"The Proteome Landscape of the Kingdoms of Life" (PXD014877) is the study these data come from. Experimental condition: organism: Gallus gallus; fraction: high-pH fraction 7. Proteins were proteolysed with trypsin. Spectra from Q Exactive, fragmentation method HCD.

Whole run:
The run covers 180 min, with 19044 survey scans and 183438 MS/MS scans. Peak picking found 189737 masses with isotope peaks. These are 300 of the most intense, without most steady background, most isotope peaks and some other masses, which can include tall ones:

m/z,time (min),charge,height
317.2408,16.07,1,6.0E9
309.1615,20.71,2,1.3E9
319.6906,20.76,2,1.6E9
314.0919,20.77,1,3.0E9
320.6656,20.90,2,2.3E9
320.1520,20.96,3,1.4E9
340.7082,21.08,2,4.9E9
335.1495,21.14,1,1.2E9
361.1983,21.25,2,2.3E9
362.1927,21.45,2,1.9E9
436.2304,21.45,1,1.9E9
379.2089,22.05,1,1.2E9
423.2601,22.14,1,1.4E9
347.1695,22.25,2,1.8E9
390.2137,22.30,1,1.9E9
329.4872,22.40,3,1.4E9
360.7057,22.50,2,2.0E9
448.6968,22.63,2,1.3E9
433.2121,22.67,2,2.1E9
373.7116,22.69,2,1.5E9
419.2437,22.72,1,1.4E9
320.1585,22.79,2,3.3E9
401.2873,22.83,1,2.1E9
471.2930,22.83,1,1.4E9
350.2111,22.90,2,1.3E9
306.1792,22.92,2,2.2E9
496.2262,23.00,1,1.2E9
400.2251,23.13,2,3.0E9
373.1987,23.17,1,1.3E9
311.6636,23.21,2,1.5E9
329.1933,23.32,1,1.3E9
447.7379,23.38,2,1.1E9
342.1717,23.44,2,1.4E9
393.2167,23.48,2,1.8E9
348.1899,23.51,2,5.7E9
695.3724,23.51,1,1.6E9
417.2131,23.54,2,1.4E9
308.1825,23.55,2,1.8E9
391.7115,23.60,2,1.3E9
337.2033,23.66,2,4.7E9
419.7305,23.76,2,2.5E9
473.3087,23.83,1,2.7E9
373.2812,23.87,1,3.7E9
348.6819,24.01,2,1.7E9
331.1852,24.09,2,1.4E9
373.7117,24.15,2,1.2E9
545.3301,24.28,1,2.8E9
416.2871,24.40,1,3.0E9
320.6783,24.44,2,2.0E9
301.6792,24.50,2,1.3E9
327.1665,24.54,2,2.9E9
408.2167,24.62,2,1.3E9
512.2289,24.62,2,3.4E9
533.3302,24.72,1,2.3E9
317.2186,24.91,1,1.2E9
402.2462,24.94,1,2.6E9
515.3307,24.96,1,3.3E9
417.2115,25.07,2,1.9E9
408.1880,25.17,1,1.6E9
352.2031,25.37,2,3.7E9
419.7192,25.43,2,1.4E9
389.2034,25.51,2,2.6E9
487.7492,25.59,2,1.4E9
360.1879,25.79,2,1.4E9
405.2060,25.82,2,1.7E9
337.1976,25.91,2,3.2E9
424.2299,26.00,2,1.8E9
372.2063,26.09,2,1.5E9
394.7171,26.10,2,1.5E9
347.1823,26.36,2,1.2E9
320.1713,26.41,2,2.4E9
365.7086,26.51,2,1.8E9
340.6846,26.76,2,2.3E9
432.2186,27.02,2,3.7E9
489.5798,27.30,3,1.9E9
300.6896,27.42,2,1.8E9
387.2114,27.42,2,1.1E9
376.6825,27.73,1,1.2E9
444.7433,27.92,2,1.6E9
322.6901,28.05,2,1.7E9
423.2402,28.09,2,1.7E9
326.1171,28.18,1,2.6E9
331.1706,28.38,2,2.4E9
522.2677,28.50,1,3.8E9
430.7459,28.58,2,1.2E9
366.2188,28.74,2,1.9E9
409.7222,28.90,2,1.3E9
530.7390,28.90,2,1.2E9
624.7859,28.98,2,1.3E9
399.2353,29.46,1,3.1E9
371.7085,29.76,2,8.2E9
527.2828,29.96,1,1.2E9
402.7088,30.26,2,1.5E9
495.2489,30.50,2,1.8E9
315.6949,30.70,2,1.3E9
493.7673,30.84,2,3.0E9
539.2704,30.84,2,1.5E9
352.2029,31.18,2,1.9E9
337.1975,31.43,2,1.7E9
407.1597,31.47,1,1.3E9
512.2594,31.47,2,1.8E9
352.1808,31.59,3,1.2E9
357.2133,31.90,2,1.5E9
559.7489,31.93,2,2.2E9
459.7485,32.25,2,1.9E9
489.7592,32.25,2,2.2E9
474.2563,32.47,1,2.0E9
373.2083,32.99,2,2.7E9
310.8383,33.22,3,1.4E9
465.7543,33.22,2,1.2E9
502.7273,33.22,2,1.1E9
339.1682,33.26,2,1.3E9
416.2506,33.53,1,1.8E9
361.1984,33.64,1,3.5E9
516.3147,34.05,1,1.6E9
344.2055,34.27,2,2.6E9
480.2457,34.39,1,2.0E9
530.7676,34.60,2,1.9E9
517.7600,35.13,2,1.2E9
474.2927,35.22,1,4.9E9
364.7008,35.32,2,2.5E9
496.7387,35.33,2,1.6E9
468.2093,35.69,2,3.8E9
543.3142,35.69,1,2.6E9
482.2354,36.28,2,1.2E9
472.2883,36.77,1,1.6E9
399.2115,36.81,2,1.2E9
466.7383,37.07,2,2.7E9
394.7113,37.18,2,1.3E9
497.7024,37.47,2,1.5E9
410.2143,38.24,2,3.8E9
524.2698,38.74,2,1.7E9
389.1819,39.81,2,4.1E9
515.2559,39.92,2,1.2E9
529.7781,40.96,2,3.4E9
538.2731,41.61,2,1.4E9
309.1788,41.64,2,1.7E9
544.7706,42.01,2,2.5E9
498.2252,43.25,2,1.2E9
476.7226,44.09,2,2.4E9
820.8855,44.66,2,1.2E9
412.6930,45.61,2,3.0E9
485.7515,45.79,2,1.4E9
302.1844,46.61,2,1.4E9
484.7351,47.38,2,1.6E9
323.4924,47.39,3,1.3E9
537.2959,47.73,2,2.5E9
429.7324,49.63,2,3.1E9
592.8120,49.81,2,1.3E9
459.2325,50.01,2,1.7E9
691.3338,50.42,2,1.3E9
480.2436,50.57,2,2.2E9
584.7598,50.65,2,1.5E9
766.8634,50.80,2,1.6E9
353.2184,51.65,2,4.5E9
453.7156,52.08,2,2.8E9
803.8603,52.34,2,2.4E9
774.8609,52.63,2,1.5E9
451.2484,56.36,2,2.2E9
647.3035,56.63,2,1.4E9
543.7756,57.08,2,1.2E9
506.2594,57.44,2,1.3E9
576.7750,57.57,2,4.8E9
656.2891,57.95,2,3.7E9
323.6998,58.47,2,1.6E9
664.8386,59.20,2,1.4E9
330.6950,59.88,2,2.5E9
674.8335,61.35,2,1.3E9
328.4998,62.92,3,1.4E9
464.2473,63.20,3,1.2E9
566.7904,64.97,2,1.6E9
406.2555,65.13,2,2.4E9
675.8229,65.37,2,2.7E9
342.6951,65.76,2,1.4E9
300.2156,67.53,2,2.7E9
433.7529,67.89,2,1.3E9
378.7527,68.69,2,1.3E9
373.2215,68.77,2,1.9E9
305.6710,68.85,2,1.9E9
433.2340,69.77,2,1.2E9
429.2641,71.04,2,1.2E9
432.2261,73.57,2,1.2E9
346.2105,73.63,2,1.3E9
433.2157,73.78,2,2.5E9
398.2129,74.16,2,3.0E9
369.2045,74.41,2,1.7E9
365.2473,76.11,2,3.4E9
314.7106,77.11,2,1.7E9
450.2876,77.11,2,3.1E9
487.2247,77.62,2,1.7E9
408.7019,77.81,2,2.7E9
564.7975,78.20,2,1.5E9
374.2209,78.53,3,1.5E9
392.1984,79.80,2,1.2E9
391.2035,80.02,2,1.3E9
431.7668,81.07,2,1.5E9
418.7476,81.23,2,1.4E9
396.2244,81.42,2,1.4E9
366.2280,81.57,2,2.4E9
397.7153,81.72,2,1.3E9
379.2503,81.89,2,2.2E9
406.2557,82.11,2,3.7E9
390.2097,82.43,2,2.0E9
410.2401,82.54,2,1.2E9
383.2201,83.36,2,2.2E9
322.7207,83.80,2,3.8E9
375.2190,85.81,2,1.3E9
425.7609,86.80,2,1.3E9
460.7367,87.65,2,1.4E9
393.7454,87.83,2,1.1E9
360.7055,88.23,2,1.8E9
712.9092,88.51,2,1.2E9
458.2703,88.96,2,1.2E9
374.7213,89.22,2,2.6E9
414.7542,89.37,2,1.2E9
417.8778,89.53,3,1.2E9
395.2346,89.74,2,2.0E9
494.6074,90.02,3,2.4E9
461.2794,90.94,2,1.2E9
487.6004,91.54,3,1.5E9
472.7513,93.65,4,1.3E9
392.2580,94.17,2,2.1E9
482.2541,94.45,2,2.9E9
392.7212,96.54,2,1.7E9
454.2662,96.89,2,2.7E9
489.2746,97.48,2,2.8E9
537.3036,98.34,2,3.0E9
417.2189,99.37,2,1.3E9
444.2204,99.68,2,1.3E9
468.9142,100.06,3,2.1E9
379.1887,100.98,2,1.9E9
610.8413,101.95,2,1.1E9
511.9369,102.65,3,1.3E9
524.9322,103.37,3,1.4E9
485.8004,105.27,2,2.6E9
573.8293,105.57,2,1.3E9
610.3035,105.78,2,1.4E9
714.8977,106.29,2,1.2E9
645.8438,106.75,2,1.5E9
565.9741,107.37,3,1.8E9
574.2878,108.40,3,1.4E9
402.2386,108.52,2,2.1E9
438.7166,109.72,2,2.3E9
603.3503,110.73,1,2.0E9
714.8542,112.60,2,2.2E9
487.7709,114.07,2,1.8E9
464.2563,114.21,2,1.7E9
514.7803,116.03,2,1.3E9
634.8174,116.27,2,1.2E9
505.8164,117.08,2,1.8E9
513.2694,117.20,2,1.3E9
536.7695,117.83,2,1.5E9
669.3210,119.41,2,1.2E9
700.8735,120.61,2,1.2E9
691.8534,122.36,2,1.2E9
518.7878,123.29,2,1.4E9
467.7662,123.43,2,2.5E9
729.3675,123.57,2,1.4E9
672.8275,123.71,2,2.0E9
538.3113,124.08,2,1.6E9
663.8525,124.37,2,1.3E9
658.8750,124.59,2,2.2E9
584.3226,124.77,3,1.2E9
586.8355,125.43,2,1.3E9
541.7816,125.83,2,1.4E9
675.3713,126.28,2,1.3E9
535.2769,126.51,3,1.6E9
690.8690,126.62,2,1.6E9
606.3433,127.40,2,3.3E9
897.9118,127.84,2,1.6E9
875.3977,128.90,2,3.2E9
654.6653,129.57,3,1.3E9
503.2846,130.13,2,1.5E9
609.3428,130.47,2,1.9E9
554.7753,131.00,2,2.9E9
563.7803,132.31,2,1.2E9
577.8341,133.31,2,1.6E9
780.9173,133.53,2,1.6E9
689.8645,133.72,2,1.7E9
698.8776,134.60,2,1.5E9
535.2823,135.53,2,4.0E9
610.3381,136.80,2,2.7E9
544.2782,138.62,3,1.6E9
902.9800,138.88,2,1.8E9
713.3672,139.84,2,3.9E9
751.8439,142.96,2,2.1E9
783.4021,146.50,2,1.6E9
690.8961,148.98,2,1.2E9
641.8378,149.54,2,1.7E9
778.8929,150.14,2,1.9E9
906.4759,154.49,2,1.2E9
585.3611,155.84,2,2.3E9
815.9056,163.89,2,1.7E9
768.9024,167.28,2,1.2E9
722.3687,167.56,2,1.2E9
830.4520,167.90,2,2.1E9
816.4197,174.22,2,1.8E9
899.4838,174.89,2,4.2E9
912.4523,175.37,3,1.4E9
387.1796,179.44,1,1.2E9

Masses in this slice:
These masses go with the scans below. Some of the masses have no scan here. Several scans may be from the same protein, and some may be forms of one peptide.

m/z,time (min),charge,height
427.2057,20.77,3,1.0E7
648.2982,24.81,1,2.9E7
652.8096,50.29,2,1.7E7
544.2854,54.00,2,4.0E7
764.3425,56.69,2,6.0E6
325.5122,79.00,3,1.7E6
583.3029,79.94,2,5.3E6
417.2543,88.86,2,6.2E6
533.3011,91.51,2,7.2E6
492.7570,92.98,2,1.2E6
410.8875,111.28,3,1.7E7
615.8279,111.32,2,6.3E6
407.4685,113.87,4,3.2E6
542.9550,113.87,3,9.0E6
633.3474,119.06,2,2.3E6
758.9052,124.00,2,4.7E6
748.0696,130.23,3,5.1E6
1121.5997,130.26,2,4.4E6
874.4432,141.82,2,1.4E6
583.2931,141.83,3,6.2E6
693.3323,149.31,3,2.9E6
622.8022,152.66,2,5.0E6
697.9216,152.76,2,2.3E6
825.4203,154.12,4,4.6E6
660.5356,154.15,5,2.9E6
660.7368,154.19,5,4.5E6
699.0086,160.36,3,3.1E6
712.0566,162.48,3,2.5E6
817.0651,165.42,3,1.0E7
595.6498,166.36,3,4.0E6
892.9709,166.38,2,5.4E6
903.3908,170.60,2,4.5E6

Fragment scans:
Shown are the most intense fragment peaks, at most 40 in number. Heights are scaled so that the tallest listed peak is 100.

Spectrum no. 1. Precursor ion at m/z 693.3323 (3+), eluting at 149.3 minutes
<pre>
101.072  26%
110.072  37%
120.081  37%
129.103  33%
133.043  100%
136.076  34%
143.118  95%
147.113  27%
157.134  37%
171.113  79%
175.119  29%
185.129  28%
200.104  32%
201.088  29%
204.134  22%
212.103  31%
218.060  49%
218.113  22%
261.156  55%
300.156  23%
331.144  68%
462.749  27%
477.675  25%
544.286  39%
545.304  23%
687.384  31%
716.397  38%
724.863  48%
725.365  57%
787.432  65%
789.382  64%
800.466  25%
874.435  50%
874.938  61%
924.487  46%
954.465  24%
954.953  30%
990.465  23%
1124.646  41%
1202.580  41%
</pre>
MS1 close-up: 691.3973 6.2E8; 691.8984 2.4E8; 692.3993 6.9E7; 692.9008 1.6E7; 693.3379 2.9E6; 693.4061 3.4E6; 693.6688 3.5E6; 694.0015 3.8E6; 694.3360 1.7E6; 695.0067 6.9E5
Match: VAC(+57.02)GLEFVDYHAAAEALGGK
Confidence: 0.90
Other possibilities: none close
What each peak is:
| m/z | ion |
|---|---|
| 147.113 | y1 |
| 204.134 | y2 |
| 261.156 | y3 |
| 716.397 | y8 |
| 787.432 | y9 |
| 924.487 | y10 |
| 462.749 | y10^2 |
| 544.286 | y11^2 |
| 1202.580 | y12 |
| 724.863 | y14^2 |
| 789.382 | y15^2 |
| 874.435 | y17^2 |
| 171.113 | b2 |
| 331.144 | b3 |
| 129.103 | y1-18 |
| 143.118 | a2 |
| 157.134 | int AL-28 |
| 185.129 | int AL |
| 201.088 | int AE |
| 218.060 | int C(+57.02)G |
| 300.156 | int GLE |
| 110.072 | imm. H |
| 120.081 | imm. F |
| 133.043 | imm. C(cam) |
| 136.076 | imm. Y |
| 725.365 | y14^2 13C |
| 874.938 | y17^2 13C |

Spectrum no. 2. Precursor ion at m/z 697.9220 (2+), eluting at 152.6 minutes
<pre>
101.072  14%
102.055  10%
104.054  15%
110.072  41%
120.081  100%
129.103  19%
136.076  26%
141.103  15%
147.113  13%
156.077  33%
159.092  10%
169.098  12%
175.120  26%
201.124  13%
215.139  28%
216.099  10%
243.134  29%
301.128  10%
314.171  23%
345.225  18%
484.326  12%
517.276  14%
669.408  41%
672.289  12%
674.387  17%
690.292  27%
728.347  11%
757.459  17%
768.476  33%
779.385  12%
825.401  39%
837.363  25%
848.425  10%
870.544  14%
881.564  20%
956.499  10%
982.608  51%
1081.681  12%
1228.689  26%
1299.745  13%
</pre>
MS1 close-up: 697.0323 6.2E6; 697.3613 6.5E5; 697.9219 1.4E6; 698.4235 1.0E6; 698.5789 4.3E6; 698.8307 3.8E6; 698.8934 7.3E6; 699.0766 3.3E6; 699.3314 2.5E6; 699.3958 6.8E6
Match: ELAVTLVGQPLVR
Confidence: 0.99
Other possibilities: none close
What each peak is:
| m/z | ion |
|---|---|
| 175.120 | y1 |
| 484.326 | y4 |
| 669.408 | y6 |
| 768.476 | y7 |
| 881.564 | y8 |
| 982.608 | y9 |
| 1081.681 | y10 |
| 243.134 | b2 |
| 314.171 | b3 |
| 102.055 | a1 |
| 215.139 | a2 |
| 101.072 | imm. Q |

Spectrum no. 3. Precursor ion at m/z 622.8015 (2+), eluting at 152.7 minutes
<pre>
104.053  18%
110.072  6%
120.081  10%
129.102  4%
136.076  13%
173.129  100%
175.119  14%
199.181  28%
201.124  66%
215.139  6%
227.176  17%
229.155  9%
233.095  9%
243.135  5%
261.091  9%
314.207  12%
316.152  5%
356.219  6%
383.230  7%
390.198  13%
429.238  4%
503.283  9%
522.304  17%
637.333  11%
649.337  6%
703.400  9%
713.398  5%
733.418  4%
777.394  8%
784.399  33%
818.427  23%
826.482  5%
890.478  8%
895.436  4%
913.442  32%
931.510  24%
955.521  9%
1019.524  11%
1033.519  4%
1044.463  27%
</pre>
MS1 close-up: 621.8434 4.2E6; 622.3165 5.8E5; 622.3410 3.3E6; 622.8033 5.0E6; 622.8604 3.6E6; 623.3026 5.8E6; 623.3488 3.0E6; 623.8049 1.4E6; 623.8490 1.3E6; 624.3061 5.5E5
Match: SLMEFDTFVR
Confidence: 0.99
Other possibilities: none close
What each peak is:
| m/z | ion |
|---|---|
| 175.119 | y1 |
| 522.304 | y4 |
| 637.333 | y5 |
| 784.399 | y6 |
| 913.442 | y7 |
| 201.124 | b2 |
| 895.436 | y7-18 |
| 173.129 | a2 |
| 233.095 | int ME-28 |
| 261.091 | int ME |
| 104.053 | imm. M |
| 120.081 | imm. F |

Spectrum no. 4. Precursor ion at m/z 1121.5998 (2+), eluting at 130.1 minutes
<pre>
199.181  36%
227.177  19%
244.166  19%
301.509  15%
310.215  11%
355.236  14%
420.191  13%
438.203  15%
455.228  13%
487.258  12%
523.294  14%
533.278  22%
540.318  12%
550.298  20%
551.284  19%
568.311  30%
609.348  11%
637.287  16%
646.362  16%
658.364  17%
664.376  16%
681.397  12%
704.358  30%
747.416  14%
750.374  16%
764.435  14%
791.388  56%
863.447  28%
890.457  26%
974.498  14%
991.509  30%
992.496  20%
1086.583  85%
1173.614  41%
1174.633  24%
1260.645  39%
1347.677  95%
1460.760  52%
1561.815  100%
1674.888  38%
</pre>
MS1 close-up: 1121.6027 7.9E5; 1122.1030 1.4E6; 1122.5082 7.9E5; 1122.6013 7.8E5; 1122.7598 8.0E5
Match: ISNGPVLTLSSSPVVSGTQEAAK
Confidence: 0.90
Other possibilities: none close
What each peak is:
| m/z | ion |
|---|---|
| 704.358 | y7 |
| 791.388 | y8 |
| 890.457 | y9 |
| 1086.583 | y11 |
| 1173.614 | y12 |
| 1260.645 | y13 |
| 1347.677 | y14 |
| 1460.760 | y15 |
| 1561.815 | y16 |
| 1674.888 | y17 |
| 568.311 | b6 |
| 681.397 | b7 |
| 550.298 | b6-18 |
| 551.284 | b6-17 |
| 664.376 | b7-17 |
| 764.435 | b8-18 |
| 540.318 | a6 |
| 310.215 | int PVL |

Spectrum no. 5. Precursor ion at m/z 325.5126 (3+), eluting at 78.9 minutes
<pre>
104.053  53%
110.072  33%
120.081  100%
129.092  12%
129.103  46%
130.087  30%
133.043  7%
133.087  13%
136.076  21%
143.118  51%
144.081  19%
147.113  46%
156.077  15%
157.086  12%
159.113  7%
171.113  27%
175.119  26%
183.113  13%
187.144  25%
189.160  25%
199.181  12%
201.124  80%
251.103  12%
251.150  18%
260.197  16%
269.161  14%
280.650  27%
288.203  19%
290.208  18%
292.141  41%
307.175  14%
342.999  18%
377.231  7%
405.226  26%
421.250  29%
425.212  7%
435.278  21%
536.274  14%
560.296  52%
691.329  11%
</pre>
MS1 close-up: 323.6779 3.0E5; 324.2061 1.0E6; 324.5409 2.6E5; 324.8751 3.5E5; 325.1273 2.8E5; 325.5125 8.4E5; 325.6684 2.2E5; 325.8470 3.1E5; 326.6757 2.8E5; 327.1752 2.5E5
Match: IGIMPGHIH
Confidence: 0.99
Other possibilities: none close
What each peak is:
| m/z | ion |
|---|---|
| 156.077 | y1 |
| 269.161 | y2 |
| 560.296 | y5 |
| 280.650 | y5^2 |
| 691.329 | y6 |
| 171.113 | b2 |
| 251.150 | y2-18 |
| 143.118 | a2 |
| 292.141 | int PGH |
| 405.226 | int PGHI |
| 104.053 | imm. M |
| 110.072 | imm. H |

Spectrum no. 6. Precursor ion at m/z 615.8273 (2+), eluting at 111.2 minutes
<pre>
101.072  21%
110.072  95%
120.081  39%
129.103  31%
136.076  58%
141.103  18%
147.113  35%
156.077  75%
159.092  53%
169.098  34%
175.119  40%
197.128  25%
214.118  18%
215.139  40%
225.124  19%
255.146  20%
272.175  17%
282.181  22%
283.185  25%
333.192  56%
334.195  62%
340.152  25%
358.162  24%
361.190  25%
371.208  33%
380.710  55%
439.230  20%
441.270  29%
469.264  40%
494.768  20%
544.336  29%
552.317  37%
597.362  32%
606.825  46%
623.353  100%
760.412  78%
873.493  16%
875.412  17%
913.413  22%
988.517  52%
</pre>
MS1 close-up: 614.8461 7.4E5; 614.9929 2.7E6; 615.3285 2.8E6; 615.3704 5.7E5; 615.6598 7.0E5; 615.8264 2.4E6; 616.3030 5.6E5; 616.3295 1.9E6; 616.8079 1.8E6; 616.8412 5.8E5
Match: ELDLHALYTR
Confidence: 0.99
Other possibilities: none close
What each peak is:
| m/z | ion |
|---|---|
| 175.119 | y1 |
| 439.230 | y3 |
| 552.317 | y4 |
| 623.353 | y5 |
| 760.412 | y6 |
| 380.710 | y6^2 |
| 873.493 | y7 |
| 988.517 | y8 |
| 494.768 | y8^2 |
| 358.162 | b3 |
| 225.124 | b2-18 |
| 340.152 | b3-18 |
| 215.139 | a2 |
| 606.825 | p-18^2 |
| 110.072 | imm. H |
| 136.076 | imm. Y |

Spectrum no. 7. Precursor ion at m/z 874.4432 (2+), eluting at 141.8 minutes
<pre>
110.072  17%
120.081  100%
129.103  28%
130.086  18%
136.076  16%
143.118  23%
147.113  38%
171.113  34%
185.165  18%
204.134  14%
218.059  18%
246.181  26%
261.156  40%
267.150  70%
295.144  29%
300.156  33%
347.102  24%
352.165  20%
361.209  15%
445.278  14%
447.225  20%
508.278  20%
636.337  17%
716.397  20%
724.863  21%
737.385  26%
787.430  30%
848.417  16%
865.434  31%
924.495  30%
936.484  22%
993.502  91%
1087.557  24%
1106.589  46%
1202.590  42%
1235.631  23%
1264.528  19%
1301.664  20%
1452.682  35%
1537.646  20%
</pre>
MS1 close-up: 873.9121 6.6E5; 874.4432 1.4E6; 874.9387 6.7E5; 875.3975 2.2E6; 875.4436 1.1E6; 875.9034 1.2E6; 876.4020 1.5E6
Against scan 1, the neutral mass is about 330.10 Da lighter. Shared peaks include that scan's y1, y2, y3, y8, y9, y10, y12 and y14^2.
Match: GLEFVDYHAAAEALGGK
Confidence: 0.90
Other possibilities: none close
What each peak is:
| m/z | ion |
|---|---|
| 147.113 | y1 |
| 204.134 | y2 |
| 261.156 | y3 |
| 445.278 | y5 |
| 716.397 | y8 |
| 787.430 | y9 |
| 924.495 | y10 |
| 1087.557 | y11 |
| 1202.590 | y12 |
| 1301.664 | y13 |
| 724.863 | y14^2 |
| 171.113 | b2 |
| 300.156 | b3 |
| 447.225 | b4 |
| 129.103 | y1-18 |
| 130.086 | y1-17 |
| 143.118 | a2 |
| 865.434 | p-18^2 |
| 110.072 | imm. H |
| 120.081 | imm. F |
| 136.076 | imm. Y |

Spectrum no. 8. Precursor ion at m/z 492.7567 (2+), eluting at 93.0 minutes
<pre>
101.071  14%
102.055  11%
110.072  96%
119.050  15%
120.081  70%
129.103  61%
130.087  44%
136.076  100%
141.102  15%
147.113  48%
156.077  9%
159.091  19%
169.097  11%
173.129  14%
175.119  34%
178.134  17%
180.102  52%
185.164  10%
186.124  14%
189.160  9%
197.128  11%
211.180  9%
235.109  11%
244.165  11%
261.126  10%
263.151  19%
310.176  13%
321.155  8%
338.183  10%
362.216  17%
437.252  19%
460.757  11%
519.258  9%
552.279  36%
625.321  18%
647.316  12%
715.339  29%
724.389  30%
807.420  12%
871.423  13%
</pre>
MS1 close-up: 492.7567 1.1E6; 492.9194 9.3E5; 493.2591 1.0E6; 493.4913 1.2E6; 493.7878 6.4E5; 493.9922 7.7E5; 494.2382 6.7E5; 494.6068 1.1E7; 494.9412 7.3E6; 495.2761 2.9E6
Match: LM(+15.99)VSDLYK
Confidence: 0.90
Other possibilities: none close
What each peak is:
| m/z | ion |
|---|---|
| 147.113 | y1 |
| 310.176 | y2 |
| 625.321 | y5 |
| 724.389 | y6 |
| 871.423 | y7 |
| 261.126 | b2 |
| 129.103 | y1-18 |
| 130.087 | y1-17 |
| 807.420 | y7-64 |
| 197.128 | b2-64 |
| 460.757 | p-64^2 |
| 136.076 | imm. Y |

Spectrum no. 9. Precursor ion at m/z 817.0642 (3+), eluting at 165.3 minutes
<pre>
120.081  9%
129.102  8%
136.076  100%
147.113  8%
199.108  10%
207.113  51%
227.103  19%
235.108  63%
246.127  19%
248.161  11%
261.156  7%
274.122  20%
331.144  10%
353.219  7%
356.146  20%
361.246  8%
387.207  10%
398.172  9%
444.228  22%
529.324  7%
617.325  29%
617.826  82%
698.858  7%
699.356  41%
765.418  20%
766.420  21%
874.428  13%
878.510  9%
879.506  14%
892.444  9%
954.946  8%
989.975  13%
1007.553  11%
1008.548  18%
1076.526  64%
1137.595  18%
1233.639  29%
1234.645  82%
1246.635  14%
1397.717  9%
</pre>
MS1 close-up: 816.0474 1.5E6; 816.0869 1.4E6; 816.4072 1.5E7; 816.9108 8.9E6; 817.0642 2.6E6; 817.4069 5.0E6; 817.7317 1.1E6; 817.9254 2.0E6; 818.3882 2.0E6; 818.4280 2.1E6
Match: LGSNVAC(+57.02)GLEFVDYHAAAEALGGK
Confidence: 0.50
Other possibilities: anything else - 0.50
What each peak is:
| m/z | ion |
|---|---|
| 147.113 | y1 |
| 261.156 | y3 |
| 874.428 | y17^2 |
| 989.975 | y19^2 |
| 129.102 | y1-18 |
| 699.356 | y8-17 |
| 331.144 | int VAC(+57.02) |
| 120.081 | imm. F |
| 136.076 | imm. Y |

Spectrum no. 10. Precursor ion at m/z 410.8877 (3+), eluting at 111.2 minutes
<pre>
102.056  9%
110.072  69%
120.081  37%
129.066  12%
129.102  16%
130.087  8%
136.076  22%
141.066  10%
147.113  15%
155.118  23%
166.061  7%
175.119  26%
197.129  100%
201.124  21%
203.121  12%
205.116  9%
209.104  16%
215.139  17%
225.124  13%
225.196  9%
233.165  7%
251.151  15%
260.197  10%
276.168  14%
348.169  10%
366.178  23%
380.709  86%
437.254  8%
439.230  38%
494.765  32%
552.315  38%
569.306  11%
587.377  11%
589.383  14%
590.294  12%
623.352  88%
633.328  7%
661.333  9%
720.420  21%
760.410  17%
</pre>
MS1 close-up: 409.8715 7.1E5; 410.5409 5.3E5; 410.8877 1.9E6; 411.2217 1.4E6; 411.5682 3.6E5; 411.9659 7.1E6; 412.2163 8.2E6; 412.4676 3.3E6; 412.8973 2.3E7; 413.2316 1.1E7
Same neutral mass as scan 6, in a different charge state and at about the same time. The peaks in common include that scan's y1, y3, y4, y5, y6, y6^2 and y8^2.
Match: ELDLHALYTR
Confidence: 0.99
Other possibilities: none close
What each peak is:
| m/z | ion |
|---|---|
| 175.119 | y1 |
| 276.168 | y2 |
| 439.230 | y3 |
| 552.315 | y4 |
| 623.352 | y5 |
| 760.410 | y6 |
| 380.709 | y6^2 |
| 437.254 | y7^2 |
| 494.765 | y8^2 |
| 225.124 | b2-18 |
| 590.294 | b5-18 |
| 661.333 | b6-18 |
| 102.056 | a1 |
| 215.139 | a2 |
| 209.104 | int HA |
| 251.151 | int LH |
| 366.178 | int DLH |
| 110.072 | imm. H |
| 136.076 | imm. Y |

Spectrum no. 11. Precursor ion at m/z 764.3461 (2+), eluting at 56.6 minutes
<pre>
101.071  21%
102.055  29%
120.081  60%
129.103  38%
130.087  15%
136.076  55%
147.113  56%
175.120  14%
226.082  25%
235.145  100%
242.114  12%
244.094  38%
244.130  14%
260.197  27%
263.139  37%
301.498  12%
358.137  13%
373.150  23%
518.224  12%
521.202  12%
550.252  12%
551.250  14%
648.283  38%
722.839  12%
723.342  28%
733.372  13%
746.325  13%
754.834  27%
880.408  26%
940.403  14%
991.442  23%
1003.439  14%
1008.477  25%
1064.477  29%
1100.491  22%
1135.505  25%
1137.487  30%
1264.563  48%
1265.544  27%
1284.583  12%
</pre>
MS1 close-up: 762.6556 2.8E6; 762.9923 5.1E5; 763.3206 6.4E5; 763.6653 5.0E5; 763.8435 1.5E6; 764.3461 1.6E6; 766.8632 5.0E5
Match: QNFEQM(+15.99)DTQEIK at M+1
Confidence: 0.90
Other possibilities: QN(+0.98)FEQM(+15.99)DTQEIK - 0.05
The 1 Da shift has two readings: isotope or deamidation.
What each peak is for the leading candidate:
| m/z | ion |
|---|---|
| 147.113 | y1 |
| 260.197 | y2 |
| 733.372 | y6 |
| 880.408 | y7 |
| 1284.583 | y10 |
| 129.103 | y1-18 |
| 130.087 | y1-17 |
| 991.442 | y8-17 |
| 226.082 | b2-17 |
| 373.150 | b3-17 |
| 101.071 | a1 |
| 754.834 | p-18^2 |
| 102.055 | imm. E |
| 120.081 | imm. F |

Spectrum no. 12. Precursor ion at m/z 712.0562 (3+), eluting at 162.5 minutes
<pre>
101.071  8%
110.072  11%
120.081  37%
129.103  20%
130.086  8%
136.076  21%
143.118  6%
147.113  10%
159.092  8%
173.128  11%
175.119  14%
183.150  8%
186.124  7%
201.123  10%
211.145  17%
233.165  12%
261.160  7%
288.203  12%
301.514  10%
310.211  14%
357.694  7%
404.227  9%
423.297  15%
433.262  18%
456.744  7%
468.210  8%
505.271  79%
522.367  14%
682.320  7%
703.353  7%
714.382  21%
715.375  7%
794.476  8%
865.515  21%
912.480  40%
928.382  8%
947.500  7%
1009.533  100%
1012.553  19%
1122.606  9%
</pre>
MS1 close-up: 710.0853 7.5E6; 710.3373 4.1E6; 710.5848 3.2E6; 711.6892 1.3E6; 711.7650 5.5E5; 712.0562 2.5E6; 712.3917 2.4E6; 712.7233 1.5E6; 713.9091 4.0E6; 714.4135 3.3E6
Match: PLVLVGSQAM(+15.99)LPPTPAEELR
Confidence: 0.99
Other possibilities: none close
What each peak is:
| m/z | ion |
|---|---|
| 175.119 | y1 |
| 288.203 | y2 |
| 714.382 | y6 |
| 357.694 | y6^2 |
| 912.480 | y8 |
| 456.744 | y8^2 |
| 1009.533 | y9 |
| 505.271 | y9^2 |
| 211.145 | b2 |
| 310.211 | b3 |
| 423.297 | b4 |
| 522.367 | b5 |
| 794.476 | b8 |
| 865.515 | b9 |
| 1012.553 | b10 |
| 183.150 | a2 |
| 101.071 | imm. Q |

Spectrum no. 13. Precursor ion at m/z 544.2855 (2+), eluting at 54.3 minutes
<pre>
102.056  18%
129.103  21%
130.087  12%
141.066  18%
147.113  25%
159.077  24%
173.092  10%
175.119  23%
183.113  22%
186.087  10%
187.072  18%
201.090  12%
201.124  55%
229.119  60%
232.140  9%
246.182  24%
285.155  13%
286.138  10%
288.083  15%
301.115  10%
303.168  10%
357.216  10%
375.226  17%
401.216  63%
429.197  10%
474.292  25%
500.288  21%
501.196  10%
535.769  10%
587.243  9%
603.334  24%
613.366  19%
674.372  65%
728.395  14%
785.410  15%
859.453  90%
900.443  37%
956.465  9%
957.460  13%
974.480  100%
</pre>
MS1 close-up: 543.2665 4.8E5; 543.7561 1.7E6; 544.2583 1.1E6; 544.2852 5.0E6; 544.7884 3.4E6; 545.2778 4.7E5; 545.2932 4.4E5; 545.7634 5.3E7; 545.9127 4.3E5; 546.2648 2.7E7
Match: IDGQAEVEVK
Confidence: 0.90
Other possibilities: none close
What each peak is:
| m/z | ion |
|---|---|
| 147.113 | y1 |
| 246.182 | y2 |
| 375.226 | y3 |
| 474.292 | y4 |
| 603.334 | y5 |
| 674.372 | y6 |
| 859.453 | y8 |
| 974.480 | y9 |
| 229.119 | b2 |
| 286.138 | b3 |
| 129.103 | y1-18 |
| 130.087 | y1-17 |
| 357.216 | y3-18 |
| 785.410 | y7-17 |
| 956.465 | y9-18 |
| 957.460 | y9-17 |
| 201.124 | a2 |
| 535.769 | p-17^2 |
| 186.087 | int GQ |
| 301.115 | int DGQ |
| 429.197 | int AEVE |
| 102.056 | imm. E |

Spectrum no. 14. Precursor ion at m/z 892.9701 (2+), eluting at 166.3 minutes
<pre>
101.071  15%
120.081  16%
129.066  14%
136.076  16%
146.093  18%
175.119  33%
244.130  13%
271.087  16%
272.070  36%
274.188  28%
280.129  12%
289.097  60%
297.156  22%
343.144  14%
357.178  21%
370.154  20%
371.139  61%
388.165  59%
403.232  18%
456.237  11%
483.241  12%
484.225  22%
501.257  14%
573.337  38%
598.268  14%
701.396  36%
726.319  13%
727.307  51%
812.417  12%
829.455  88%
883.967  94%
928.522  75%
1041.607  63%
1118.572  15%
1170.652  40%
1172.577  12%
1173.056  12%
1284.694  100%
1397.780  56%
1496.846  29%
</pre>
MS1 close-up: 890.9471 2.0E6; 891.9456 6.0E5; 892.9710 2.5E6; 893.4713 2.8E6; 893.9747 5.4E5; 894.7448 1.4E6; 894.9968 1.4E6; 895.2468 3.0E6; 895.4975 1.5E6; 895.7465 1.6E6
Match: QC(+57.02)VINELVQQGLEVR
Confidence: 0.99
Other possibilities: none close
What each peak is:
| m/z | ion |
|---|---|
| 175.119 | y1 |
| 274.188 | y2 |
| 403.232 | y3 |
| 573.337 | y5 |
| 701.396 | y6 |
| 829.455 | y7 |
| 928.522 | y8 |
| 1041.607 | y9 |
| 1170.652 | y10 |
| 1284.694 | y11 |
| 1397.780 | y12 |
| 1496.846 | y13 |
| 289.097 | b2 |
| 388.165 | b3 |
| 271.087 | b2-18 |
| 272.070 | b2-17 |
| 370.154 | b3-18 |
| 371.139 | b3-17 |
| 483.241 | b4-18 |
| 484.225 | b4-17 |
| 598.268 | b5-17 |
| 726.319 | b6-18 |
| 727.307 | b6-17 |
| 101.071 | a1 |
| 883.967 | p-18^2 |
| 357.178 | int INE |

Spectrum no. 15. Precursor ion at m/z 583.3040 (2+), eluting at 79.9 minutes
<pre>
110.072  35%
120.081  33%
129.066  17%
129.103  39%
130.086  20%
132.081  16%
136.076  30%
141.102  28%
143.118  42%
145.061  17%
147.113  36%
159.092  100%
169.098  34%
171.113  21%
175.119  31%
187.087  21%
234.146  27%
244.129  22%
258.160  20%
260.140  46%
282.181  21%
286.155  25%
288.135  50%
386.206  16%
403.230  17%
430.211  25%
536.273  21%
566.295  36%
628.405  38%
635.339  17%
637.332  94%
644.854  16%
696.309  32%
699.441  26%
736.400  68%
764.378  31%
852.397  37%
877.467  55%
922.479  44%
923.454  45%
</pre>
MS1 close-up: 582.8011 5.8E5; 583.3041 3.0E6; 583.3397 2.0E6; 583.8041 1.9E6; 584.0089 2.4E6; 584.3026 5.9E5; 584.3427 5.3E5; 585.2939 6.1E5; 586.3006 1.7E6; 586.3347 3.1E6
Match: SGVWVAYQQK
Confidence: 0.99
Other possibilities: none close
What each peak is:
| m/z | ion |
|---|---|
| 147.113 | y1 |
| 403.230 | y3 |
| 566.295 | y4 |
| 637.332 | y5 |
| 736.400 | y6 |
| 922.479 | y7 |
| 145.061 | b2 |
| 244.129 | b3 |
| 430.211 | b4 |
| 129.103 | y1-18 |
| 130.086 | y1-17 |
| 386.206 | y3-17 |
| 136.076 | imm. Y |
| 159.092 | imm. W |

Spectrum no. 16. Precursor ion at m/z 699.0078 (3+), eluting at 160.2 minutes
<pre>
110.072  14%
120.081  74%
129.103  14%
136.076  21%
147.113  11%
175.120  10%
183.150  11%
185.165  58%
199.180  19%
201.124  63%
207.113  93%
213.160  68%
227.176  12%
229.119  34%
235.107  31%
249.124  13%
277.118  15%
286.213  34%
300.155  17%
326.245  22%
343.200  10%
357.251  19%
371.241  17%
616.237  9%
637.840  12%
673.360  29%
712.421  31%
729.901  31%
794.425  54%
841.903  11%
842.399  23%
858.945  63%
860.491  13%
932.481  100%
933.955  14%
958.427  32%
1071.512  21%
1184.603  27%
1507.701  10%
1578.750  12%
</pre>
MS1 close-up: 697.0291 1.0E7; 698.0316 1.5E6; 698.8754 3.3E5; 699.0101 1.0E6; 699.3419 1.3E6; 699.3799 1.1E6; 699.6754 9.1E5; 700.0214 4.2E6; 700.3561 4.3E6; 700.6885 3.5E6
Match: DIAILQC(+57.02)HGEMDPMIPVR
Confidence: 0.90
Other possibilities: none close
What each peak is:
| m/z | ion |
|---|---|
| 175.120 | y1 |
| 371.241 | y3 |
| 712.421 | y6 |
| 841.903 | y14^2 |
| 933.955 | y16^2 |
| 229.119 | b2 |
| 300.155 | b3 |
| 201.124 | a2 |
| 110.072 | imm. H |

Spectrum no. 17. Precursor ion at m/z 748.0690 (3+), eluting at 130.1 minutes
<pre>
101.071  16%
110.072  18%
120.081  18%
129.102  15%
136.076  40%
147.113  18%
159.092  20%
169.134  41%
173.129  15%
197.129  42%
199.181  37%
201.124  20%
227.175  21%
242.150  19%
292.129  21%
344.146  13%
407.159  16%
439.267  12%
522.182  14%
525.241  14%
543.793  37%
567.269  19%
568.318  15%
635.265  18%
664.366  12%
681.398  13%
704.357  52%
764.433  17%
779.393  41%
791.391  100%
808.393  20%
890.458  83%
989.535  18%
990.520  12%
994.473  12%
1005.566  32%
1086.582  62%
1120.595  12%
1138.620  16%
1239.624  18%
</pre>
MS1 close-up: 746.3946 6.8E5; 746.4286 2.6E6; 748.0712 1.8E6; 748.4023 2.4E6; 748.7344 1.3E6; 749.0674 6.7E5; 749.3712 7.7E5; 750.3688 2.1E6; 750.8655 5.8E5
The same neutral mass as scan 4, in a different charge state and at about the same time. Recurring here: scan 4's b7, y7, y8, y9 and y11.
Match: ISNGPVLTLSSSPVVSGTQEAAK
Confidence: 0.90
Other possibilities: none close
What each peak is:
| m/z | ion |
|---|---|
| 147.113 | y1 |
| 704.357 | y7 |
| 791.391 | y8 |
| 890.458 | y9 |
| 989.535 | y10 |
| 1086.582 | y11 |
| 543.793 | y11^2 |
| 201.124 | b2 |
| 681.398 | b7 |
| 129.102 | y1-18 |
| 664.366 | b7-17 |
| 764.433 | b8-18 |
| 1138.620 | b12-18 |
| 173.129 | a2 |
| 169.134 | int PV-28 |
| 197.129 | int PV |
| 101.071 | imm. Q |

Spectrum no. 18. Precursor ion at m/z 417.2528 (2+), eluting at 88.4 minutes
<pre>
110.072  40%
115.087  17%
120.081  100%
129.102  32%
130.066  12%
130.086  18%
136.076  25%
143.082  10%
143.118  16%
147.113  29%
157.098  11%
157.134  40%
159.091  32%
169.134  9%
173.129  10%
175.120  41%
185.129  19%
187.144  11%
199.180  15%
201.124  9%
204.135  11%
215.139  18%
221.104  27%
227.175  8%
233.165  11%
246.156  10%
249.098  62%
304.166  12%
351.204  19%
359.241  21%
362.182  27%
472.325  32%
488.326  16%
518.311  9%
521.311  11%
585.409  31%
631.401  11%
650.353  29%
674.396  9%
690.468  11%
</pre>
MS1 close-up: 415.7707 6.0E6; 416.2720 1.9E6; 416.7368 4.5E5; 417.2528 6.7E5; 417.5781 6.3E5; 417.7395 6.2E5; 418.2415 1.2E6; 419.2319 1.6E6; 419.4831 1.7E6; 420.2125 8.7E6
Match: (-17.03)-QHLILAR
Confidence: 0.85
Other possibilities: (-17.03)-QHLLLAR - 0.05; (-17.03)-QHLLIAR - 0.05
The I/L forms fit the peaks equally well.
What each peak is for the leading candidate:
| m/z | ion |
|---|---|
| 175.120 | y1 |
| 246.156 | y2 |
| 359.241 | y3 |
| 472.325 | y4 |
| 585.409 | y5 |
| 249.098 | b2 |
| 362.182 | b3 |
| 221.104 | a2 |
| 110.072 | imm. H |

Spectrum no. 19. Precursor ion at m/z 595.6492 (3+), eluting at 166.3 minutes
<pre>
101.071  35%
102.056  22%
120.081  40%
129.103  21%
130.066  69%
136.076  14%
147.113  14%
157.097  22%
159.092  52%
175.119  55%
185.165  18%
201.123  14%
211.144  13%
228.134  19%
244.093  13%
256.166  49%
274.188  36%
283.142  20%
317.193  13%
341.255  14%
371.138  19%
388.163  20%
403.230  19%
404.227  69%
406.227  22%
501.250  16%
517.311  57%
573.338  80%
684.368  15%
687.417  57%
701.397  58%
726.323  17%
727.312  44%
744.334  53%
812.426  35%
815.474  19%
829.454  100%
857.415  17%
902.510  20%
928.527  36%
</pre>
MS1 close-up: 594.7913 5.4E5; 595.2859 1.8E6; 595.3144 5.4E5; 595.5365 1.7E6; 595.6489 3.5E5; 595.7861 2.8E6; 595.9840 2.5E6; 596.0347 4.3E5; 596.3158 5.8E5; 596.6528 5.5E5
The same neutral mass as scan 14, in a different charge state and at about the same time. The peaks in common include that scan's b3, y1, y2, y3, y5, y6, y7 and y8.
Match: QC(+57.02)VINELVQQGLEVR
Confidence: 0.99
Other possibilities: none close
What each peak is:
| m/z | ion |
|---|---|
| 175.119 | y1 |
| 274.188 | y2 |
| 403.230 | y3 |
| 573.338 | y5 |
| 701.397 | y6 |
| 829.454 | y7 |
| 928.527 | y8 |
| 388.163 | b3 |
| 501.250 | b4 |
| 744.334 | b6 |
| 857.415 | b7 |
| 684.368 | y6-17 |
| 812.426 | y7-17 |
| 406.227 | y7-18^2 |
| 371.138 | b3-17 |
| 726.323 | b6-18 |
| 727.312 | b6-17 |
| 101.071 | a1 |
| 228.134 | int IN |
| 244.093 | int NE |
| 102.056 | imm. E |

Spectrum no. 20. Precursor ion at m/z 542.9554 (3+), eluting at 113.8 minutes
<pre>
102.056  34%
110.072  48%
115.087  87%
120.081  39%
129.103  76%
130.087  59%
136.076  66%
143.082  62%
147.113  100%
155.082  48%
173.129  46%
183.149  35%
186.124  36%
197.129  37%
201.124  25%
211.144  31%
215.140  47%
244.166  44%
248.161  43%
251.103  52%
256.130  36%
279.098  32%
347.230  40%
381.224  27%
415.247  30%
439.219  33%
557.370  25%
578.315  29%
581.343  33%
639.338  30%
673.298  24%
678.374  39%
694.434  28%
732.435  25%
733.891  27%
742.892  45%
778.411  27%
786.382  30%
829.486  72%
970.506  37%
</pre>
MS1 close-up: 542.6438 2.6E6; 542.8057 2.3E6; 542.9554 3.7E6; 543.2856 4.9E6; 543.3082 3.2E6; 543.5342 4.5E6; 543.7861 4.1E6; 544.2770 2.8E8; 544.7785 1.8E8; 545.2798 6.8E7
Match: AAESIK(+57.02)AIIEHEMK
Confidence: 0.90
Other possibilities: none close
What each peak is:
| m/z | ion |
|---|---|
| 147.113 | y1 |
| 673.298 | y5 |
| 786.382 | y6 |
| 970.506 | y8 |
| 578.315 | y9^2 |
| 678.374 | y11^2 |
| 742.892 | y12^2 |
| 778.411 | y13^2 |
| 143.082 | b2 |
| 129.103 | y1-18 |
| 130.087 | y1-17 |
| 733.891 | y12-18^2 |
| 115.087 | a2 |
| 102.056 | imm. E |
| 110.072 | imm. H |

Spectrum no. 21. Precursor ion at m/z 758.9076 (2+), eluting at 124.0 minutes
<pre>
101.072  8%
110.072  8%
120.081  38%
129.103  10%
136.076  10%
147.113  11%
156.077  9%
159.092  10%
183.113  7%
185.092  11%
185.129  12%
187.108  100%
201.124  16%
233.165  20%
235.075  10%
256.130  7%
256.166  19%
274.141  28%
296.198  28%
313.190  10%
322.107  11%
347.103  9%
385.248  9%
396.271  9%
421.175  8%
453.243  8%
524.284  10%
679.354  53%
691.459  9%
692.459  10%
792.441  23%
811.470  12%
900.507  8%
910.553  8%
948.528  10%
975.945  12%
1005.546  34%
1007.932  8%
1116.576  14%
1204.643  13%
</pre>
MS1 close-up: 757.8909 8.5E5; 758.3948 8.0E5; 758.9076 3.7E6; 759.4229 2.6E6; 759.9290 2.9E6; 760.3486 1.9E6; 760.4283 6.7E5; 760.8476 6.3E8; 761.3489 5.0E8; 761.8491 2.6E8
Match: IAALQSAGVVVSM(+15.99)SPA
Confidence: 0.90
Other possibilities: none close
What each peak is:
| m/z | ion |
|---|---|
| 187.108 | y2 |
| 274.141 | y3 |
| 421.175 | y4 |
| 185.129 | b2 |
| 256.166 | b3 |
| 811.470 | b9 |
| 256.130 | y3-18 |
| 313.190 | int ALQ |
| 322.107 | int SM(+15.99)S |
| 385.248 | int VVVS |
| 101.072 | imm. Q |

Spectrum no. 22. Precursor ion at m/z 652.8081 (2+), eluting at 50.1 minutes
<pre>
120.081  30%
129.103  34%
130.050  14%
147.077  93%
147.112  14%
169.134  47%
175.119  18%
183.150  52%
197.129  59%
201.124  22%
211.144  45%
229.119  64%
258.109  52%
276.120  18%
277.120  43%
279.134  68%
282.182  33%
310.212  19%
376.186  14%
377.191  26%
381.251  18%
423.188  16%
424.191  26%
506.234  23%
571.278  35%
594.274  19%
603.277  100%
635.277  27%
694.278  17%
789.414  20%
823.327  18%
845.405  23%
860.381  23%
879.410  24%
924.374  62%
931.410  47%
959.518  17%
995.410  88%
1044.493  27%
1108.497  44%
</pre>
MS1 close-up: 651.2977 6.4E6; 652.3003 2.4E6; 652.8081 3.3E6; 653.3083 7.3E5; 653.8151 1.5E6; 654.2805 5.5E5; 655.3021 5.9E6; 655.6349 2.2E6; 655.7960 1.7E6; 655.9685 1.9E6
Match: VPLATEDEM(+15.99)QR
Confidence: 0.99
Other possibilities: none close
What each peak is:
| m/z | ion |
|---|---|
| 175.119 | y1 |
| 694.278 | y5 |
| 823.327 | y6 |
| 924.374 | y7 |
| 995.410 | y8 |
| 1108.497 | y9 |
| 603.277 | y10^2 |
| 197.129 | b2 |
| 310.212 | b3 |
| 381.251 | b4 |
| 860.381 | y7-64 |
| 931.410 | y8-64 |
| 1044.493 | y9-64 |
| 571.278 | y10-64^2 |
| 594.274 | y10-18^2 |
| 169.134 | a2 |
| 282.182 | int PLA |

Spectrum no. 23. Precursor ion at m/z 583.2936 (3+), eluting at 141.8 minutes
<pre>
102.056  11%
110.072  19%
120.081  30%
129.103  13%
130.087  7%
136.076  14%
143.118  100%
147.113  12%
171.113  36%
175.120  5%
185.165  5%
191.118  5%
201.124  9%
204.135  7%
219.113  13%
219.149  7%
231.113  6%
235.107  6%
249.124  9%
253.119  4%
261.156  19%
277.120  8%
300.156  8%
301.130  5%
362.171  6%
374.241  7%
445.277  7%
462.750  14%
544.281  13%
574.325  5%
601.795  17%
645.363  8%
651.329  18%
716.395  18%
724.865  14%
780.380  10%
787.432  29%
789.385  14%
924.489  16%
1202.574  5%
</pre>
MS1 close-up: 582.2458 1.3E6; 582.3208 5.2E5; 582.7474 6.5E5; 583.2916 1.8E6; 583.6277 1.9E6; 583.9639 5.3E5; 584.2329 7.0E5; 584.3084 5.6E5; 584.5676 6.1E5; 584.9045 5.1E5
Same neutral mass as scan 7, at another charge and at about the same time. Shared peaks include scan 7's y2, y3, y5, y8, y9, y10, y12 and y14^2.
Match: GLEFVDYHAAAEALGGK
Confidence: 0.99
Other possibilities: none close
What each peak is:
| m/z | ion |
|---|---|
| 147.113 | y1 |
| 204.135 | y2 |
| 261.156 | y3 |
| 374.241 | y4 |
| 445.277 | y5 |
| 574.325 | y6 |
| 645.363 | y7 |
| 716.395 | y8 |
| 787.432 | y9 |
| 924.489 | y10 |
| 462.750 | y10^2 |
| 544.281 | y11^2 |
| 1202.574 | y12 |
| 601.795 | y12^2 |
| 651.329 | y13^2 |
| 724.865 | y14^2 |
| 789.385 | y15^2 |
| 171.113 | b2 |
| 300.156 | b3 |
| 129.103 | y1-18 |
| 130.087 | y1-17 |
| 780.380 | y15-18^2 |
| 143.118 | a2 |
| 249.124 | int EF-28 |
| 277.120 | int EF |
| 301.130 | int YH |
| 362.171 | int FVD |
| 102.056 | imm. E |
| 110.072 | imm. H |
| 120.081 | imm. F |
| 136.076 | imm. Y |

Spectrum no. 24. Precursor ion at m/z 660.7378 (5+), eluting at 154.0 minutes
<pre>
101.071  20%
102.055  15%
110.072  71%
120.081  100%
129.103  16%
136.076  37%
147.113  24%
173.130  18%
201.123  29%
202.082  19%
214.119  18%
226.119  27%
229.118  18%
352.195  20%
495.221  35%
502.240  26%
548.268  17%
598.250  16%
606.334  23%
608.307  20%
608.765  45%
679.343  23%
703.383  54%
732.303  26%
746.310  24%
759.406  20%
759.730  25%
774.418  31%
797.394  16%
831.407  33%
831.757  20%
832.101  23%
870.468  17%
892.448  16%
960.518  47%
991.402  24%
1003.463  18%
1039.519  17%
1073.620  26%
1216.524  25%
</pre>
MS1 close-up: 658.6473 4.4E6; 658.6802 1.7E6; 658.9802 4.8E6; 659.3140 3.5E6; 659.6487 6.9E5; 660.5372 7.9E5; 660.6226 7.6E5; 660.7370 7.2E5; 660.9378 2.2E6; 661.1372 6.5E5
Match: LDEHIAQSELTSHVC(+57.02)ASPLHLSVAPSVC(+57.02)LK at M+1
Confidence: 0.90
Other possibilities: none close
What each peak is:
| m/z | ion |
|---|---|
| 147.113 | y1 |
| 606.334 | y5 |
| 703.383 | y6 |
| 352.195 | y6^2 |
| 774.418 | y7 |
| 960.518 | y9 |
| 1073.620 | y10 |
| 759.406 | y21^3 |
| 229.118 | b2 |
| 495.221 | b4 |
| 608.307 | b5 |
| 679.343 | b6 |
| 129.103 | y1-18 |
| 201.123 | a2 |
| 101.071 | imm. Q |
| 102.055 | imm. E |
| 110.072 | imm. H |

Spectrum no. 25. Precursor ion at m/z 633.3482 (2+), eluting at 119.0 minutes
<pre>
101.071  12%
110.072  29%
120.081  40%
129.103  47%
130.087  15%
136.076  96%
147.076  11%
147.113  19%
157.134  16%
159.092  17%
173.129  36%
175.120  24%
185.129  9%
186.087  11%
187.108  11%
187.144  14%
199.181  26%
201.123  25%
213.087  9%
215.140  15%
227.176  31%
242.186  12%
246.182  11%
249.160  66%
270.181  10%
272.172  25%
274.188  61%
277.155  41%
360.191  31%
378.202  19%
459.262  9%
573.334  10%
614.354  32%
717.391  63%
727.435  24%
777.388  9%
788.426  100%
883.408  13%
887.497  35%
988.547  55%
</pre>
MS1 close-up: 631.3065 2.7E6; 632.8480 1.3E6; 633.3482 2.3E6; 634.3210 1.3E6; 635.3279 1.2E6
Match: YLTVAGSLADVR at M+1
Confidence: 0.99
Other possibilities: none close
What each peak is:
| m/z | ion |
|---|---|
| 175.120 | y1 |
| 274.188 | y2 |
| 573.334 | y5 |
| 717.391 | y7 |
| 788.426 | y8 |
| 887.497 | y9 |
| 988.547 | y10 |
| 277.155 | b2 |
| 378.202 | b3 |
| 360.191 | b3-18 |
| 459.262 | b4-18 |
| 249.160 | a2 |
| 157.134 | int LA-28 |
| 173.129 | int TV-28 |
| 185.129 | int LA |
| 187.144 | int LT-28 |
| 201.123 | int TV |
| 215.140 | int LT |
| 136.076 | imm. Y |

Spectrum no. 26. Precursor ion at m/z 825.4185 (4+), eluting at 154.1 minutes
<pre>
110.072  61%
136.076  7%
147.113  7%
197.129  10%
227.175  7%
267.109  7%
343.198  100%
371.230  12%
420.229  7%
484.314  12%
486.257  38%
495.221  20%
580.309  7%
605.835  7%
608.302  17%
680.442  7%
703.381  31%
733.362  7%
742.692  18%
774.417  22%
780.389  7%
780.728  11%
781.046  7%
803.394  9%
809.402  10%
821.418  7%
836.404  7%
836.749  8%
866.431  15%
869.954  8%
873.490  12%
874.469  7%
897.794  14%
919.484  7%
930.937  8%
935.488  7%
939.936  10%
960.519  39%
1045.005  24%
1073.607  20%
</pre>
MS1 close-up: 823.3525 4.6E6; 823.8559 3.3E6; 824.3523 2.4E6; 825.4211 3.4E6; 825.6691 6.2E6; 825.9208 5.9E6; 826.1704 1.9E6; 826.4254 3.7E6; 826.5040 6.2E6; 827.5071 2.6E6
Match: LDEHIAQSELTSHVC(+57.02)ASPLHLSVAPSVC(+57.02)LK
Confidence: 0.90
Other possibilities: none close
What each peak is:
| m/z | ion |
|---|---|
| 147.113 | y1 |
| 420.229 | y3 |
| 703.381 | y6 |
| 774.417 | y7 |
| 873.490 | y8 |
| 960.519 | y9 |
| 1073.607 | y10 |
| 605.835 | y11^2 |
| 869.954 | y16^2 |
| 580.309 | y16^3 |
| 919.484 | y17^2 |
| 897.794 | y25^3 |
| 935.488 | y26^3 |
| 495.221 | b4 |
| 608.302 | b5 |
| 939.936 | b17^2 |
| 1045.005 | b19^2 |
| 742.692 | b20^3 |
| 780.389 | b21^3 |
| 809.402 | b22^3 |
| 930.937 | b17-18^2 |
| 267.109 | int EH |
| 371.230 | int LSVA |
| 110.072 | imm. H |
| 780.728 | b21^3 13C |

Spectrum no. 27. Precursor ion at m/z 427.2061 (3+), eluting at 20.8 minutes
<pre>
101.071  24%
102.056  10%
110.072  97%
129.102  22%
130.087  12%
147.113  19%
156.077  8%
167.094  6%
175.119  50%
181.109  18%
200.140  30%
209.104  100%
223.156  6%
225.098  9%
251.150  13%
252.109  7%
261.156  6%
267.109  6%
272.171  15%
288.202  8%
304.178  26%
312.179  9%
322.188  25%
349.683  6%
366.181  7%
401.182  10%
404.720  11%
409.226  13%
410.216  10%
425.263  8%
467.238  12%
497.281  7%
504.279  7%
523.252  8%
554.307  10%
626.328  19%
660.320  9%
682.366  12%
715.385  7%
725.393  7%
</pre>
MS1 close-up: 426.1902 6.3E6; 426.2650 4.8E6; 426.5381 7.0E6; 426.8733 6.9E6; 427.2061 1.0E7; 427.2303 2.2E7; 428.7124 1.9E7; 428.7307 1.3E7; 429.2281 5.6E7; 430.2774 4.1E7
Match: NTENHQEHLR at M+2
Confidence: 0.99
Other possibilities: none close
What each peak is:
| m/z | ion |
|---|---|
| 175.119 | y1 |
| 288.202 | y2 |
| 425.263 | y3 |
| 554.307 | y4 |
| 682.366 | y5 |
| 410.216 | y6^2 |
| 467.238 | y7^2 |
| 101.071 | imm. Q |
| 102.056 | imm. E |
| 110.072 | imm. H |

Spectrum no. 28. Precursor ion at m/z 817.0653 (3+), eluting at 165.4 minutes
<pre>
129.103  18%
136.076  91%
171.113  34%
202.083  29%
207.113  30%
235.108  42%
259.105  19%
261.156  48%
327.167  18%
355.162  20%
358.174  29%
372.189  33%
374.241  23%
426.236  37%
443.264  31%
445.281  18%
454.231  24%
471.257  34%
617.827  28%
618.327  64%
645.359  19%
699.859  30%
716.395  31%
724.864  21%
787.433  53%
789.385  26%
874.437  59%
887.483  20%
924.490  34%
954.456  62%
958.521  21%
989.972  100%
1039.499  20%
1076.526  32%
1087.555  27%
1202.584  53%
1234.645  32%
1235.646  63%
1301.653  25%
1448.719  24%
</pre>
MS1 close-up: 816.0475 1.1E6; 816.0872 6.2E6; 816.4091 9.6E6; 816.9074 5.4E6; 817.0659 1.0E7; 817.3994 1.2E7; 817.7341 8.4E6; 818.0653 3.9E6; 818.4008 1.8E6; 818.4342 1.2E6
Relative to scan 1, this peptide measures about 371.20 Da heavier. The peaks in common include that scan's y3, y8, y9, y10, y12, y14^2, y15^2 and y17^2.
Match: LGSNVAC(+57.02)GLEFVDYHAAAEALGGK
Confidence: 0.99
Other possibilities: none close
What each peak is:
| m/z | ion |
|---|---|
| 261.156 | y3 |
| 374.241 | y4 |
| 445.281 | y5 |
| 645.359 | y7 |
| 716.395 | y8 |
| 787.433 | y9 |
| 924.490 | y10 |
| 1087.555 | y11 |
| 1202.584 | y12 |
| 1301.653 | y13 |
| 1448.719 | y14 |
| 724.864 | y14^2 |
| 789.385 | y15^2 |
| 874.437 | y17^2 |
| 954.456 | y18^2 |
| 989.972 | y19^2 |
| 1039.499 | y20^2 |
| 171.113 | b2 |
| 372.189 | b4 |
| 471.257 | b5 |
| 129.103 | y1-18 |
| 355.162 | b4-17 |
| 454.231 | b5-17 |
| 443.264 | a5 |
| 202.083 | int SN |
| 259.105 | int GSN |
| 358.174 | int GSNV |
| 136.076 | imm. Y |

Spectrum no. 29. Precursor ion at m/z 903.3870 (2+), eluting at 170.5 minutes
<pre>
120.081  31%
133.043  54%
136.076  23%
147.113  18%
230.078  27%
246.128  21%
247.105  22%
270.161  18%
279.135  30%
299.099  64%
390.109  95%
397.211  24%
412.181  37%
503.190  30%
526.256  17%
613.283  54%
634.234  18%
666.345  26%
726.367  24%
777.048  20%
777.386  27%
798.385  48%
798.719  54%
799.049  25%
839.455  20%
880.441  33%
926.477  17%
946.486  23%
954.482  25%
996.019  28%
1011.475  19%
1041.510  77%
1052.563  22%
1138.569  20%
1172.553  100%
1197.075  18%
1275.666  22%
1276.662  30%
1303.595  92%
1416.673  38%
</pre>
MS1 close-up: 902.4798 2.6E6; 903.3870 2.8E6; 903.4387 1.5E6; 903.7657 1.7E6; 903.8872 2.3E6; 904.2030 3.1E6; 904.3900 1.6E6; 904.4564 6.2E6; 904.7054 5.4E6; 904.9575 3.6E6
Match: DNC(+57.02)LMMSDLLSEYSK
Confidence: 0.99
Other possibilities: none close
What each peak is:
| m/z | ion |
|---|---|
| 147.113 | y1 |
| 397.211 | y3 |
| 526.256 | y4 |
| 613.283 | y5 |
| 726.367 | y6 |
| 839.455 | y7 |
| 954.482 | y8 |
| 1041.510 | y9 |
| 1172.553 | y10 |
| 1303.595 | y11 |
| 1416.673 | y12 |
| 230.078 | b2 |
| 390.109 | b3 |
| 503.190 | b4 |
| 634.234 | b5 |
| 133.043 | imm. C(cam) |
| 136.076 | imm. Y |

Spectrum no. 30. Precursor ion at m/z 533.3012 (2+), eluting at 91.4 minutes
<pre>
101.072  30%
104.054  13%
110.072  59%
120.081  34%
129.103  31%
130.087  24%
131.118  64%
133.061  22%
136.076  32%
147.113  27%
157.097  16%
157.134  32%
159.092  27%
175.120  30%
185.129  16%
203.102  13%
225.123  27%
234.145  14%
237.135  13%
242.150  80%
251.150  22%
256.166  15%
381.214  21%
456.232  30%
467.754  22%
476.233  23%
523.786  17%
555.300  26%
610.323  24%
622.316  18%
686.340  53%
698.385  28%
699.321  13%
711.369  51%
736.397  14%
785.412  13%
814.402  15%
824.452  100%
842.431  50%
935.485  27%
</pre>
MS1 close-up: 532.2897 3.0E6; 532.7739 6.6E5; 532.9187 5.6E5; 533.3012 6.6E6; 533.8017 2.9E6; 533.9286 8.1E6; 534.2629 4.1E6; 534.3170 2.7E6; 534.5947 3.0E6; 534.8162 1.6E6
Match: LQLTTQFSK
Confidence: 0.99
Other possibilities: none close
What each peak is:
| m/z | ion |
|---|---|
| 147.113 | y1 |
| 234.145 | y2 |
| 381.214 | y3 |
| 610.323 | y5 |
| 711.369 | y6 |
| 824.452 | y7 |
| 242.150 | b2 |
| 129.103 | y1-18 |
| 130.087 | y1-17 |
| 935.485 | y8-17 |
| 467.754 | y8-18^2 |
| 225.123 | b2-17 |
| 101.072 | imm. Q |
| 120.081 | imm. F |

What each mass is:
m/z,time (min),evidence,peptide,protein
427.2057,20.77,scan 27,NTENHQEHLR at M+2,MARF1
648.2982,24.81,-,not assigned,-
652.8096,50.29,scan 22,VPLATEDEM(+15.99)QR,ILVBL
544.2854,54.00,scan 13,IDGQAEVEVK,PES1
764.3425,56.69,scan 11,QNFEQM(+15.99)DTQEIK at M+1,ARID2
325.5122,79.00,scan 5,IGIMPGHIH,SUCLG1 (or a close relative)
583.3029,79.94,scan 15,SGVWVAYQQK,CRYBG3
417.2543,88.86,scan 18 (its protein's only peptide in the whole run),(-17.03)-QHLILAR,Psmd8 (rests on one peptide)
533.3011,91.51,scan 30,LQLTTQFSK,CRYBG3
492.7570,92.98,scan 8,LM(+15.99)VSDLYK,MARF1
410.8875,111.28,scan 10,ELDLHALYTR,ARID2
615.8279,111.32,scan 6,ELDLHALYTR,ARID2
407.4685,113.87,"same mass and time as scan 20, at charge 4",AAESIK(+57.02)AIIEHEMK,LYPLA2
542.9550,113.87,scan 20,AAESIK(+57.02)AIIEHEMK,LYPLA2
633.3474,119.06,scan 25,YLTVAGSLADVR at M+1,CRYBG3
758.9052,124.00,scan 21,IAALQSAGVVVSM(+15.99)SPA,SUCLG1
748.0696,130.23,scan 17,ISNGPVLTLSSSPVVSGTQEAAK,ARID2
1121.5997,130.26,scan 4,ISNGPVLTLSSSPVVSGTQEAAK,ARID2
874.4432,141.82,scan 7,GLEFVDYHAAAEALGGK,ILVBL
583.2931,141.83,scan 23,GLEFVDYHAAAEALGGK,ILVBL
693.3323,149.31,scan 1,VAC(+57.02)GLEFVDYHAAAEALGGK,ILVBL
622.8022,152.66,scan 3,SLMEFDTFVR,ILVBL
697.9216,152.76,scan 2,ELAVTLVGQPLVR,TOR2A
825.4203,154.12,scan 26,LDEHIAQSELTSHVC(+57.02)ASPLHLSVAPSVC(+57.02)LK,MARF1
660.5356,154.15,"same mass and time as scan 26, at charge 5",LDEHIAQSELTSHVC(+57.02)ASPLHLSVAPSVC(+57.02)LK,MARF1
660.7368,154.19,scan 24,LDEHIAQSELTSHVC(+57.02)ASPLHLSVAPSVC(+57.02)LK at M+1,MARF1
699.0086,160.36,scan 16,DIAILQC(+57.02)HGEMDPMIPVR,LYPLA2
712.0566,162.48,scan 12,PLVLVGSQAM(+15.99)LPPTPAEELR,ILVBL
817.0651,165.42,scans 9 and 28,LGSNVAC(+57.02)GLEFVDYHAAAEALGGK,ILVBL
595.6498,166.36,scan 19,QC(+57.02)VINELVQQGLEVR,TOR2A
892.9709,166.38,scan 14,QC(+57.02)VINELVQQGLEVR,TOR2A
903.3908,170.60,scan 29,DNC(+57.02)LMMSDLLSEYSK,MARF1

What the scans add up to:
- Scans 1, 3, 7, 12, 22, 23 and 28: 6 peptides of 2-hydroxyacyl-CoA lyase 2 (ILVBL, A0A8V0X9N1). These scans cover residues 298-308, 319-338, 560-569 and 595-618 of its 665 residues. Scan 9 may belong here too.
- Scans 2, 14 and 19: 2 peptides of Torsin (TOR2A, A0A8V1AC68). These scans cover residues 49-61 and 264-278 of its 315 residues.
- Scans 4, 6, 10, 11 and 17: 3 peptides of AT-rich interaction domain 2 (ARID2, A0A8V0YTV6). These scans cover residues 44-53, 1389-1400 and 1464-1486 of its 1886 residues.
- Scans 5 and 21: 2 peptides of Succinate--CoA ligase [ADP/GDP-forming] subunit alpha, mitochondrial (SUCLG1, A0A8V0Z587). These scans cover residues 288-296 and 420-435 of its 451 residues. 1 of the peptides could also come from a close relative.
- Scans 8, 24, 26, 27 and 29: 4 peptides of Meiosis regulator and mRNA stability factor 1 (MARF1, E1BZ85). These scans cover residues 229-258, 658-667, 909-916 and 1350-1364 of its 1741 residues.
- Scans 15, 25 and 30: 3 peptides of ADP ribosylation factor like GTPase 6 (CRYBG3, A0A8V0XWU7). These scans cover residues 1737-1745, 2229-2238 and 2466-2477 of its 2586 residues.
- Scans 16 and 20: 2 peptides of palmitoyl-protein hydrolase (LYPLA2, A0A8V0YRM3). These scans cover residues 95-108 and 166-183 of its 213 residues.